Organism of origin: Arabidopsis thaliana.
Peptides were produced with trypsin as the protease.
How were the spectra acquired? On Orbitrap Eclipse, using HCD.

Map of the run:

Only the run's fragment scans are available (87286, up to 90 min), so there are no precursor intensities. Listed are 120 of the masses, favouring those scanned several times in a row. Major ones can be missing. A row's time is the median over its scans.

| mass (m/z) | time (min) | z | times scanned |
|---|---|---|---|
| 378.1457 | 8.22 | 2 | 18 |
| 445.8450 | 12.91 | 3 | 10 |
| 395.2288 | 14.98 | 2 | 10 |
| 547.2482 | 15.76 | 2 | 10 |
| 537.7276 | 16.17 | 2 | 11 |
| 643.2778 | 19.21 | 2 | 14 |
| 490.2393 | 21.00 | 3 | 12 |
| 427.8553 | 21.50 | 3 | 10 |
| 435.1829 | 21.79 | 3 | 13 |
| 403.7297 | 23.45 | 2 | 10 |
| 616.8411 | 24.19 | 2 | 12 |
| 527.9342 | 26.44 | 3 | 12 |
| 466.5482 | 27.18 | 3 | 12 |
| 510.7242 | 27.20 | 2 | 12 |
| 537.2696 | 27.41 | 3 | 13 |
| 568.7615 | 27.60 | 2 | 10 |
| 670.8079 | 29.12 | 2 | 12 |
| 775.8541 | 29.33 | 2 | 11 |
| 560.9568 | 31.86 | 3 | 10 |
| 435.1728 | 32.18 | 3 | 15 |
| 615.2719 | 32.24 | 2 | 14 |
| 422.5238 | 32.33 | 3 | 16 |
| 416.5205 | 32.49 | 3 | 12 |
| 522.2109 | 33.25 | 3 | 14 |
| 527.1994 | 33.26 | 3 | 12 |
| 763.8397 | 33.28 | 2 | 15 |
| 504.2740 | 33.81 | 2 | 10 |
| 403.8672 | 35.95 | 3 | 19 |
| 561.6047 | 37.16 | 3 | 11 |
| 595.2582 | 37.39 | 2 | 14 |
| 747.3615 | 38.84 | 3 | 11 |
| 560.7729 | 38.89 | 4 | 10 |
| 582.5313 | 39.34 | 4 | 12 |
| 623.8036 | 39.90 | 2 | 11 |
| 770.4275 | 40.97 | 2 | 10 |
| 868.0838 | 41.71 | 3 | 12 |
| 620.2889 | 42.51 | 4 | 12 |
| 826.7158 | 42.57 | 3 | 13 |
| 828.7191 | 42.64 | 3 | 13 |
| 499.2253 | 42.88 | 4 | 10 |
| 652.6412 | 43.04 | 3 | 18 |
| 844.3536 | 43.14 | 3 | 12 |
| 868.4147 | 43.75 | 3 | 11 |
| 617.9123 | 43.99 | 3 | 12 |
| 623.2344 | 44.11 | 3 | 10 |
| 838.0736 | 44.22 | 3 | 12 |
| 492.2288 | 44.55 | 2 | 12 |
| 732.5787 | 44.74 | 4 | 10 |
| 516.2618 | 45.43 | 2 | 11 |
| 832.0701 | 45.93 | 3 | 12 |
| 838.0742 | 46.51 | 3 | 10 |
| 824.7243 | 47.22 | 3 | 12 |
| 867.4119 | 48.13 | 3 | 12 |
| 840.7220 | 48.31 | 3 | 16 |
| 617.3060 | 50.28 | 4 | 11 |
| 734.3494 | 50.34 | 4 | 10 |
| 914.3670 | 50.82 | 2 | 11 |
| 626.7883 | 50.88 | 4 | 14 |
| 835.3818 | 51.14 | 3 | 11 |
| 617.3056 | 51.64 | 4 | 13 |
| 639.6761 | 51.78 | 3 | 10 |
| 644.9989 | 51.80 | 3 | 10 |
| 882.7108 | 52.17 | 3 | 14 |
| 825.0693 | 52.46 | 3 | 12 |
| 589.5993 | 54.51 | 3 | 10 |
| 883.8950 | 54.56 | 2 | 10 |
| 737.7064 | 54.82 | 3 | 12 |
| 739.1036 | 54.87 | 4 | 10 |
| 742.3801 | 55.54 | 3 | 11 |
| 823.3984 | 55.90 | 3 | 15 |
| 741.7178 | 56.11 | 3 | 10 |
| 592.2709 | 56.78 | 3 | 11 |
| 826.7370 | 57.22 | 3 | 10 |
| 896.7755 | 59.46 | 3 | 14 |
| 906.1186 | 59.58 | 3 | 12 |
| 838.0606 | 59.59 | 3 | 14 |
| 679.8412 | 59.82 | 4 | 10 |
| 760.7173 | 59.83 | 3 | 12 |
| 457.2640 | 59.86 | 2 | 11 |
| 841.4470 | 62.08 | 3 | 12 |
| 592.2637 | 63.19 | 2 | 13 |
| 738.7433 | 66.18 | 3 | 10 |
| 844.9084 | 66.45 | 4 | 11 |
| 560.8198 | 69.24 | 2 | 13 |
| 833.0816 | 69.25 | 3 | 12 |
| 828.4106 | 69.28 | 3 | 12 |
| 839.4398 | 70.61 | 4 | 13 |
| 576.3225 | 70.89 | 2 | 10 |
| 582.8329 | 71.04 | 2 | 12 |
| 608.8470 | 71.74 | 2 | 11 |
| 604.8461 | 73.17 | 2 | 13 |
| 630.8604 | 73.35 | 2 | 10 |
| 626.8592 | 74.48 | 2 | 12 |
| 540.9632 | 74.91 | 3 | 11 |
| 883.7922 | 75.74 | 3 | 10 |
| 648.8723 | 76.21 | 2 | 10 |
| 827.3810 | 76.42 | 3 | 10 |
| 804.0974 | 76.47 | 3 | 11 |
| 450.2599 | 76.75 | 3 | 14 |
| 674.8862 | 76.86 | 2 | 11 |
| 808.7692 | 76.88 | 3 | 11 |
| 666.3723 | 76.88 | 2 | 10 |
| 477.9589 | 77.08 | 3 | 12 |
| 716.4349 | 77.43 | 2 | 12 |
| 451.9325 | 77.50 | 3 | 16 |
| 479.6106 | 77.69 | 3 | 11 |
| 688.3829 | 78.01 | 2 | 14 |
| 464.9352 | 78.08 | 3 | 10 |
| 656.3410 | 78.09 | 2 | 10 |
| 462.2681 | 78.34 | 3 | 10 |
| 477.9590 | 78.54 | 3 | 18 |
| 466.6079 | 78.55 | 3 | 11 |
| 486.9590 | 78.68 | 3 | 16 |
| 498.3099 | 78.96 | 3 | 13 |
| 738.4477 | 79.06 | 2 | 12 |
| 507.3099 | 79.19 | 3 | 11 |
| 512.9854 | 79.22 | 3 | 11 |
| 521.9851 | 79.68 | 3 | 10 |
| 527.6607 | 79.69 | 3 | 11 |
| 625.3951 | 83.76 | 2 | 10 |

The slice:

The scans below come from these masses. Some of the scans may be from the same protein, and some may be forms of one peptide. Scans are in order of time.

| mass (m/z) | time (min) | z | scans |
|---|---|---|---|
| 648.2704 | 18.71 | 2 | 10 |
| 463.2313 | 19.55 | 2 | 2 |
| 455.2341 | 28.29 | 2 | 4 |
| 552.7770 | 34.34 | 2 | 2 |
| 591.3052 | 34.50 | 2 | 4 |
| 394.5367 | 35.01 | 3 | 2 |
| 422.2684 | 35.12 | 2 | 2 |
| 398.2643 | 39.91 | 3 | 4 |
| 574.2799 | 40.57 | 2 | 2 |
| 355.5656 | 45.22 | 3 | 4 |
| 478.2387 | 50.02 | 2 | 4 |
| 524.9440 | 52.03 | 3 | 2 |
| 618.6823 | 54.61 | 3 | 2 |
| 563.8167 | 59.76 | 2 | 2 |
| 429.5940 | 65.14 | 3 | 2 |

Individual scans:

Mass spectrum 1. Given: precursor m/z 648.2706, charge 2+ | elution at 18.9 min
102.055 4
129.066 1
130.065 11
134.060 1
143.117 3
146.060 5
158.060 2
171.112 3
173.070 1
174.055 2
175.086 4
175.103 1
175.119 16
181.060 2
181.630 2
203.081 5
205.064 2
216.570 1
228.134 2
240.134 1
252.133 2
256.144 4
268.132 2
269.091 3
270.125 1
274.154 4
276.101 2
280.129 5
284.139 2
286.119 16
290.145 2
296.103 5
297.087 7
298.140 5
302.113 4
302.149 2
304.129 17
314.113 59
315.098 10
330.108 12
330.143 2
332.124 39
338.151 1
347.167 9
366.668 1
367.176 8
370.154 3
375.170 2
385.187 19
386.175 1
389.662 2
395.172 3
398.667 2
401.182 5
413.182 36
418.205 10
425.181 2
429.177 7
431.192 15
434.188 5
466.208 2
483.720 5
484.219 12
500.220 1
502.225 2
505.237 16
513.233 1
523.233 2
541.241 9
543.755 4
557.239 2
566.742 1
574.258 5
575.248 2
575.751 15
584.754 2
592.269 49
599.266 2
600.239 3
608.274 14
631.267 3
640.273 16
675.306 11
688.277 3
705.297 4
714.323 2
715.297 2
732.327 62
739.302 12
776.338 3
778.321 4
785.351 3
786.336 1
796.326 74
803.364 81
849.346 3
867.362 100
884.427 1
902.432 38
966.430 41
Best hit: no reliable match

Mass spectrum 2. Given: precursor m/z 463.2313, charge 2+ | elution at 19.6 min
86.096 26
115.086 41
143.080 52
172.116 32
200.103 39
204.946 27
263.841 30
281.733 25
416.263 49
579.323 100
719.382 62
Best hit: AAGM(ox)YAGLR, firm, 99%
Protein: Arginine biosynthesis bifunctional protein ArgJ, chloroplastic (At2g37500, Q9ZUR7)
Fragment matches: 86.10 -> immonium L/I, 115.09 -> a2, 143.08 -> b2, 200.10 -> b3, 416.26 -> y4, 579.32 -> y5, 719.38 -> y7-CH4SO

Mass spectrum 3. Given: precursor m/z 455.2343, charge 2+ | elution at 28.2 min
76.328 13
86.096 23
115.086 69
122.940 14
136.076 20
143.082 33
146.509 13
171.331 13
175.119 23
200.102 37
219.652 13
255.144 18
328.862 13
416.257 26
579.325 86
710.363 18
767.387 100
Compared with scan 2, the neutral mass is about 15.99 Da lighter. Recurring here: that scan's b2, b3, y4 and y5.
Best hit: AAGMYAGLR, firm, 99%
Protein: Arginine biosynthesis bifunctional protein ArgJ, chloroplastic (At2g37500, Q9ZUR7)
Fragment matches: 86.10 -> immonium L/I, 115.09 -> a2, 136.08 -> immonium Y, 143.08 -> b2, 175.12 -> y1, 200.10 -> b3, 416.26 -> y4, 579.33 -> y5, 710.36 -> y6, 767.39 -> y7

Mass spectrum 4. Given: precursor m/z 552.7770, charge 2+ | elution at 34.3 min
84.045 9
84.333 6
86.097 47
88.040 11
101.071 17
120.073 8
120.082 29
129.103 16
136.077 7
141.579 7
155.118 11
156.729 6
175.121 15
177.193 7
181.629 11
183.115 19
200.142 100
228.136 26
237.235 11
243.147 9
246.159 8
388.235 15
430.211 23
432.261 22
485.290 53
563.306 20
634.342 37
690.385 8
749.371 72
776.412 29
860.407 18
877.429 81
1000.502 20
Best hit: NLQDAMSVAR, firm, 99%
Protein: T-complex protein 1 subunit gamma (CCT3, Q84WV1)
Fragment matches: 84.05 -> immonium Q-NH3, 86.10 -> immonium L/I, 88.04 -> immonium D, 101.07 -> immonium Q, 175.12 -> y1, 200.14 -> a2, 228.14 -> b2, 246.16 -> y2, 430.21 -> y8-H2O²⁺, 432.26 -> y4, 563.31 -> y5, 634.34 -> y6, 749.37 -> y7, 860.41 -> y8-NH3, 877.43 -> y8

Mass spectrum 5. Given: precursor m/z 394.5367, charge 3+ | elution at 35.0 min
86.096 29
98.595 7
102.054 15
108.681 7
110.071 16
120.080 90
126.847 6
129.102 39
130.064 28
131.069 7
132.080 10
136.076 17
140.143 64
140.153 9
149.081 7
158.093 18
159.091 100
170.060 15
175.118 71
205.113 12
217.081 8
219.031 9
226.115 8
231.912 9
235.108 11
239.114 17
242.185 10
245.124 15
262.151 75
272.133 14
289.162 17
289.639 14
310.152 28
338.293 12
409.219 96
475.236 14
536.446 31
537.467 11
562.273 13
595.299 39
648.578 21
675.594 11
Best hit: LKDTEWFSR, good, 95%
Protein: At4g34150 (At4g34150, Q945K9)
Fragment matches: 86.10 -> immonium L/I, 102.05 -> immonium E, 120.08 -> immonium F, 158.09 -> y1-NH3, 159.09 -> immonium W, 175.12 -> y1, 205.11 -> y3²⁺, 217.08 -> internal DT, 235.11 -> internal FS, 242.19 -> b2, 245.12 -> y2-NH3, 262.15 -> y2, 289.64 -> y4-NH3²⁺, 409.22 -> y3, 595.30 -> y4

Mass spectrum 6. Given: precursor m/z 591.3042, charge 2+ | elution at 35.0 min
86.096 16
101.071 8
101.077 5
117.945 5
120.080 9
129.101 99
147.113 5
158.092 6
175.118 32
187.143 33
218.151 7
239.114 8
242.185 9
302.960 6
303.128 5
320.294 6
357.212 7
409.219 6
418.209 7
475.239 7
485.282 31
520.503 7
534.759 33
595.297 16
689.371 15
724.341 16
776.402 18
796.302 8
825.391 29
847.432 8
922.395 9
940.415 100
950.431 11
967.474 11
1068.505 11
The same neutral mass as scan 5, at another charge and at about the same time. Recurring here: scan 5's b2, y1, y3 and y4.
Best hit: LKDTEWFSR, good, 90%
Protein: At4g34150 (At4g34150, Q945K9)
Fragment matches: 86.10 -> immonium L/I, 120.08 -> immonium F, 158.09 -> y1-NH3, 175.12 -> y1, 242.19 -> b2, 357.21 -> b3, 409.22 -> y3, 534.76 -> y8²⁺, 595.30 -> y4, 724.34 -> y5, 825.39 -> y6, 922.40 -> y7-H2O, 940.42 -> y7, 1068.51 -> y8

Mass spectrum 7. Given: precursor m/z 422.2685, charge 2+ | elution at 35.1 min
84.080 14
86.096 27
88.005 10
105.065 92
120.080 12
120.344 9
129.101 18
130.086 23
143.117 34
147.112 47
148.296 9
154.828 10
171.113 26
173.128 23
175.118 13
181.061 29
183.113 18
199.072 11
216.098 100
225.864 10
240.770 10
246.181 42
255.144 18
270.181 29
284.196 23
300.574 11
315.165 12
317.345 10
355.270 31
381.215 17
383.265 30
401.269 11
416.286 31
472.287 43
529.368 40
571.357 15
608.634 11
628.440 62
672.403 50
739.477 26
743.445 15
Best hit: SQVLGLVK, firm, 99%
Protein: T-complex protein 1 subunit gamma (CCT3, Q84WV1)
Fragment matches: 84.08 -> immonium K-NH3, 86.10 -> immonium L/I, 129.10 -> y1-H2O, 130.09 -> y1-NH3, 147.11 -> y1, 199.07 -> b2-NH3, 216.10 -> b2, 246.18 -> y2, 270.18 -> internal VLG, 284.20 -> internal LGL, 315.17 -> b3, 383.27 -> internal VLGL, 416.29 -> y4, 529.37 -> y5, 628.44 -> y6

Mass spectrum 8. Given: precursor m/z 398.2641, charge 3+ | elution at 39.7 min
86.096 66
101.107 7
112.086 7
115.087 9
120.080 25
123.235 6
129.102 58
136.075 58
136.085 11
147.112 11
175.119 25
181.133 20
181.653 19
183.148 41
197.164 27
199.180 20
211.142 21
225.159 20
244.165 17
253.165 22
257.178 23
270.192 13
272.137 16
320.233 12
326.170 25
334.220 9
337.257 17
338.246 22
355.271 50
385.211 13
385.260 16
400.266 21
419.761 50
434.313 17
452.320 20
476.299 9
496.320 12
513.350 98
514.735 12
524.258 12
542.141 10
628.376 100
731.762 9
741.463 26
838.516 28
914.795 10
Best hit: KLLPLDLRPK, firm, 99%
Protein: Large ribosomal subunit protein uL29y (RPL35B, O80626) (or a close relative)
Fragment matches: 86.10 -> immonium L/I, 101.11 -> a1, 112.09 -> immonium R-NH3, 129.10 -> y1-H2O, 147.11 -> y1, 183.15 -> internal LP-CO, 211.14 -> internal LP, 225.16 -> b2-NH3, 244.17 -> y2, 257.18 -> y4²⁺, 270.19 -> internal LR, 326.17 -> internal PLD, 337.26 -> b3-H2O, 338.25 -> b3-NH3, 355.27 -> b3, 400.27 -> y3, 419.76 -> y7²⁺, 434.31 -> b4-H2O, 452.32 -> b4, 476.30 -> y8²⁺, 496.32 -> y4-NH3, 513.35 -> y4, 628.38 -> y5, 741.46 -> y6, 838.52 -> y7

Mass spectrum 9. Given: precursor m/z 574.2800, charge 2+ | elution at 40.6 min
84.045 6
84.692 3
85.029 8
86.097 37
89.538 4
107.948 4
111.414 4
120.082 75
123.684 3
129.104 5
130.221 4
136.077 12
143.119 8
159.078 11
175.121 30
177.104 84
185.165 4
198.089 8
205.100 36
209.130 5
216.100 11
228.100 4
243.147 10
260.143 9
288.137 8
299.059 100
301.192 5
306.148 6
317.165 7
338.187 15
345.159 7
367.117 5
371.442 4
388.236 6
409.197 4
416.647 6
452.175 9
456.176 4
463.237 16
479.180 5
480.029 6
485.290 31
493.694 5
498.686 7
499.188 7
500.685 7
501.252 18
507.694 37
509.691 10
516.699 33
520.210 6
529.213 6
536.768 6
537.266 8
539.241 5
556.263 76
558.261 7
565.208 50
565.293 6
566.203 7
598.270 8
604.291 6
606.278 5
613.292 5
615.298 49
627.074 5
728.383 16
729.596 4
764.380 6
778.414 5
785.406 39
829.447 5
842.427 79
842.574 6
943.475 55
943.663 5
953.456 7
Best hit: GFTGGLNYYR, firm, 99%
Protein: hypothetical protein (AT9943_LOCUS10199, A0A7G2EIM8)
Fragment matches: 86.10 -> immonium L/I, 120.08 -> immonium F, 136.08 -> immonium Y, 159.08 -> internal TG, 175.12 -> y1, 177.10 -> a2, 198.09 -> internal TGG-H2O, 205.10 -> b2, 216.10 -> internal TGG, 288.14 -> b3-H2O, 306.15 -> b3, 338.19 -> y2, 345.16 -> b4-H2O, 463.24 -> y8-H2O²⁺, 501.25 -> y3, 536.77 -> y9-H2O²⁺, 537.27 -> y9-NH3²⁺, 598.27 -> y4-NH3, 615.30 -> y4, 728.38 -> y5, 785.41 -> y6, 842.43 -> y7, 943.48 -> y8

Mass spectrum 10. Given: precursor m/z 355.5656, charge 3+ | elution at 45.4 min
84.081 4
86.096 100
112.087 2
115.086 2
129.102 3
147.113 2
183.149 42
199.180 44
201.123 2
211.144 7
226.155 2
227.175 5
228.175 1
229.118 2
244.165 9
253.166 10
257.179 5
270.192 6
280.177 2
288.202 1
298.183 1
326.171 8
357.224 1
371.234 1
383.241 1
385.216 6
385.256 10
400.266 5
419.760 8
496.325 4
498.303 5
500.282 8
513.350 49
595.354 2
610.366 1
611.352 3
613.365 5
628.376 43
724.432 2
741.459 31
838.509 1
Relative to scan 8, this peptide measures about 128.10 Da lighter. Shared peaks include scan 8's y2, y3, y4, y4²⁺, y5, y6, y7 and y7²⁺. Shifted by that mass: scan 8's b3 to 227.18 (b2 here).
Best hit: LLPLDLRPK, firm, 99%
Protein: Large ribosomal subunit protein uL29y (RPL35B, O80626) (or a close relative)
Fragment matches: 84.08 -> immonium K-NH3, 86.10 -> immonium L/I, 112.09 -> immonium R-NH3, 129.10 -> y1-H2O, 147.11 -> y1, 183.15 -> internal LP-CO, 199.18 -> a2, 201.12 -> internal LD-CO, 211.14 -> internal LP, 226.16 -> y2-H2O, 227.18 -> b2, 229.12 -> internal LD, 244.17 -> y2, 257.18 -> y4²⁺, 270.19 -> internal LR, 280.18 -> y7³⁺, 326.17 -> internal PLD, 371.23 -> y6²⁺, 383.24 -> y3-NH3, 385.22 -> internal DLR, 400.27 -> y3, 419.76 -> y7²⁺, 496.33 -> y4-NH3, 498.30 -> internal LDLR, 513.35 -> y4, 595.35 -> internal PLDLR, 610.37 -> y5-H2O, 611.35 -> y5-NH3, 628.38 -> y5, 724.43 -> y6-NH3, 741.46 -> y6, 838.51 -> y7

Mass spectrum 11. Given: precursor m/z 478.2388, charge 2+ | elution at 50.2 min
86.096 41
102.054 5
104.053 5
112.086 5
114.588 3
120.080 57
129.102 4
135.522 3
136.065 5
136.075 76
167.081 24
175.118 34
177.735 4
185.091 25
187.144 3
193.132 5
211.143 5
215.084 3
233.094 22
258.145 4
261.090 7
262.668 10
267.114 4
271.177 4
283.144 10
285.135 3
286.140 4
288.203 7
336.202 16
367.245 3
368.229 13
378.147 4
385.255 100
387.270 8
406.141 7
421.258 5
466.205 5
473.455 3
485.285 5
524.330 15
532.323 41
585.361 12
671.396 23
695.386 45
Best hit: EMYFPIR, firm, 99%
Protein: Large ribosomal subunit protein uL29y (RPL35B, O80626) (or a close relative)
Fragment matches: 86.10 -> immonium L/I, 102.05 -> a1, 104.05 -> immonium M, 112.09 -> immonium R-NH3, 120.08 -> immonium F, 136.08 -> immonium Y, 175.12 -> y1, 211.14 -> internal PI, 233.09 -> a2, 261.09 -> b2, 271.18 -> y2-NH3, 288.20 -> y2, 367.25 -> y3-H2O, 368.23 -> y3-NH3, 385.26 -> y3, 406.14 -> b3-H2O, 532.32 -> y4, 695.39 -> y5

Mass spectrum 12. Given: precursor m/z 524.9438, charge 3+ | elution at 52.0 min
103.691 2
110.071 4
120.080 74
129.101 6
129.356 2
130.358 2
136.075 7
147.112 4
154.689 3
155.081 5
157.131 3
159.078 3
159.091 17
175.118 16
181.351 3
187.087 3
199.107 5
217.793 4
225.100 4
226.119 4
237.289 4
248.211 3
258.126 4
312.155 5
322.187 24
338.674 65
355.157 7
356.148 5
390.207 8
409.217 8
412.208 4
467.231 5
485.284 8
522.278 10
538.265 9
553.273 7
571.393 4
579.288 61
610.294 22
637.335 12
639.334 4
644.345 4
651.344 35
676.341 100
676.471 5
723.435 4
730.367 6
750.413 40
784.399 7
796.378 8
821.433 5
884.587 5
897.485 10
Best hit: IASHLEVFPGAEFR, firm, 99%
Protein: TraB family protein (AXX17_At1g04680, A0A178W1Q7)
Fragment matches: 110.07 -> immonium H, 120.08 -> immonium F, 155.08 -> internal PG, 157.13 -> a2, 175.12 -> y1, 225.10 -> internal SH, 226.12 -> y3²⁺, 322.19 -> y2, 338.67 -> y6²⁺, 409.22 -> b4, 412.21 -> y7²⁺, 579.29 -> y5, 651.34 -> b6, 676.34 -> y6, 730.37 -> y13²⁺, 750.41 -> b7, 897.49 -> b8

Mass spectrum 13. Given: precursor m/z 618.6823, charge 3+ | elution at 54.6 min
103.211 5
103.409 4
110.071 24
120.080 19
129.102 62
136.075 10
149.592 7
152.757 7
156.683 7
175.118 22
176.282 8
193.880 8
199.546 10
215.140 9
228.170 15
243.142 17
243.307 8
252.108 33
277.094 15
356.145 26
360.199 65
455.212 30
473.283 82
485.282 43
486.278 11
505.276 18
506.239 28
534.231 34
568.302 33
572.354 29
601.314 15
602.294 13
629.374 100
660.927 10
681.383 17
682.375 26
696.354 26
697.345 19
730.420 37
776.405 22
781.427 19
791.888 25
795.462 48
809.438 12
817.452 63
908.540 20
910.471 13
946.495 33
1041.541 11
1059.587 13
Best hit: VKPEEVLIESTGVIGQR, firm, 99%
Protein: Arginine biosynthesis bifunctional protein ArgJ, chloroplastic (At2g37500, Q9ZUR7)
Fragment matches: 175.12 -> y1, 228.17 -> b2, 356.15 -> internal PEE, 360.20 -> y3, 455.21 -> internal PEEV, 473.28 -> y4, 572.35 -> y5, 629.37 -> y6, 681.38 -> internal PEEVLI, 682.38 -> b6, 730.42 -> y7, 795.46 -> b7, 817.45 -> y8, 908.54 -> b8, 946.50 -> y9, 1059.59 -> y10

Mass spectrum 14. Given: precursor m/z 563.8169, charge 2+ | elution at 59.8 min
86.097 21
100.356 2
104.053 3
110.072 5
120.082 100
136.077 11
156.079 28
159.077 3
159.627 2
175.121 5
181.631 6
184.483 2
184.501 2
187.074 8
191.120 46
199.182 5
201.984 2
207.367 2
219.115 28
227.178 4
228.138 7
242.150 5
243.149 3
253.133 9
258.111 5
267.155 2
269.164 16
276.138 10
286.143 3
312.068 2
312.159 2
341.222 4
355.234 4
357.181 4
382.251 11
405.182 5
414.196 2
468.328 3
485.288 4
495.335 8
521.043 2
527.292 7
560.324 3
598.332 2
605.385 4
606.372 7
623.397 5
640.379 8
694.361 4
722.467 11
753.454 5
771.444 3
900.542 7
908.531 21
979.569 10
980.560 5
Best hit: FAGEVQLLLH, firm, 99%
Protein: At4g34150 (At4g34150, Q945K9)
Fragment matches: 86.10 -> immonium L/I, 110.07 -> immonium H, 120.08 -> immonium F, 156.08 -> y1, 159.08 -> internal GE-CO, 187.07 -> internal GE, 191.12 -> a2, 199.18 -> internal LL-CO, 219.12 -> b2, 227.18 -> internal LL, 228.14 -> internal VQ, 258.11 -> internal AGE, 269.16 -> y2, 276.14 -> b3, 286.14 -> internal GEV, 341.22 -> internal VQL, 357.18 -> internal EVQ, 382.25 -> y3, 405.18 -> b4, 468.33 -> internal QLLL, 495.34 -> y4, 606.37 -> y5-NH3, 623.40 -> y5, 722.47 -> y6, 908.53 -> y8, 979.57 -> y9

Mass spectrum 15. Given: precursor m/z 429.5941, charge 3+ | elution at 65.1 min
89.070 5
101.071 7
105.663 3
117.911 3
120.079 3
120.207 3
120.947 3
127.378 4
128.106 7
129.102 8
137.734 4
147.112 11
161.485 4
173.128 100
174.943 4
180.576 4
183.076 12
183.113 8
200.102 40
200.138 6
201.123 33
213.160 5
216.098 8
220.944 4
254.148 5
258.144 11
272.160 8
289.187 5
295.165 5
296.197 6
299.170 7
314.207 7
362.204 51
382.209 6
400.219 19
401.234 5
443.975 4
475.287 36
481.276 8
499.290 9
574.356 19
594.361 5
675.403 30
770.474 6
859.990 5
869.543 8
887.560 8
Best hit: SIAQVLTVISQK, firm, 99%
Protein: Large ribosomal subunit protein uL29y (RPL35B, O80626) (or a close relative)
Fragment matches: 101.07 -> immonium Q, 129.10 -> y1-H2O, 147.11 -> y1, 173.13 -> a2, 183.11 -> b2-H2O, 200.10 -> internal AQ, 201.12 -> b2, 213.16 -> internal VL, 216.10 -> internal SQ, 254.15 -> b3-H2O, 258.14 -> y2-NH3, 272.16 -> b3, 296.20 -> internal VLT-H2O, 299.17 -> internal AQV, 314.21 -> internal VLT, 362.20 -> y3, 382.21 -> b4-H2O, 400.22 -> b4, 475.29 -> y4, 481.28 -> b5-H2O, 499.29 -> b5, 574.36 -> y5, 594.36 -> b6-H2O, 675.40 -> y6, 770.47 -> y7-H2O, 869.54 -> y8-H2O, 887.56 -> y8

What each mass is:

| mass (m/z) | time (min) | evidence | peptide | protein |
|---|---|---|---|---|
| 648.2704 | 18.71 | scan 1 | unknown | - |
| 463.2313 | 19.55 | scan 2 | AAGM(ox)YAGLR | At2g37500 |
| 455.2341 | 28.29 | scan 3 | AAGMYAGLR | At2g37500 |
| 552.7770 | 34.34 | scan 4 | NLQDAMSVAR | CCT3 |
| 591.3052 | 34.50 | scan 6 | LKDTEWFSR | At4g34150 (Q945K9) |
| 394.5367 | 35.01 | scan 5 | LKDTEWFSR | At4g34150 (Q945K9) |
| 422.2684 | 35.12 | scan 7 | SQVLGLVK | CCT3 |
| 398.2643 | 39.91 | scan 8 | KLLPLDLRPK | RPL35B (or a close relative) |
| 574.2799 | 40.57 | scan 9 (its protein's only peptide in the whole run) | GFTGGLNYYR | hypothetical protein (A0A7G2EIM8) (rests on one peptide) |
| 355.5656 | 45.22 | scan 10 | LLPLDLRPK | RPL35B (or a close relative) |
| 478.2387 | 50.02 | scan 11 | EMYFPIR | RPL35B (or a close relative) |
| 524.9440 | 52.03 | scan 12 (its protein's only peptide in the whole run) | IASHLEVFPGAEFR | TraB family protein (A0A178W1Q7) (rests on one peptide) |
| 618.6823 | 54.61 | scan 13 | VKPEEVLIESTGVIGQR | At2g37500 |
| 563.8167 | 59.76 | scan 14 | FAGEVQLLLH | At4g34150 (Q945K9) |
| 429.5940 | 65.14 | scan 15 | SIAQVLTVISQK | RPL35B (or a close relative) |

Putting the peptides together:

- Scans 2, 3 and 13: 2 peptides of Arginine biosynthesis bifunctional protein ArgJ, chloroplastic (At2g37500, Q9ZUR7). These scans cover residues 74-82 and 163-179 of its 468 residues.
- Scans 4 and 7: 2 peptides of T-complex protein 1 subunit gamma (CCT3, Q84WV1). These scans cover residues 148-155 and 390-399 of its 555 residues.
- Scans 5, 6 and 14: 2 peptides of At4g34150 (At4g34150, Q945K9). These scans cover residues 22-30 and 118-127 of its 247 residues.
- Scans 8, 10, 11 and 15: 4 peptides of Large ribosomal subunit protein uL29y (RPL35B, O80626). These scans cover residues 53-64, 77-86 and 111-117 of its 123 residues. Each could also come from a close relative.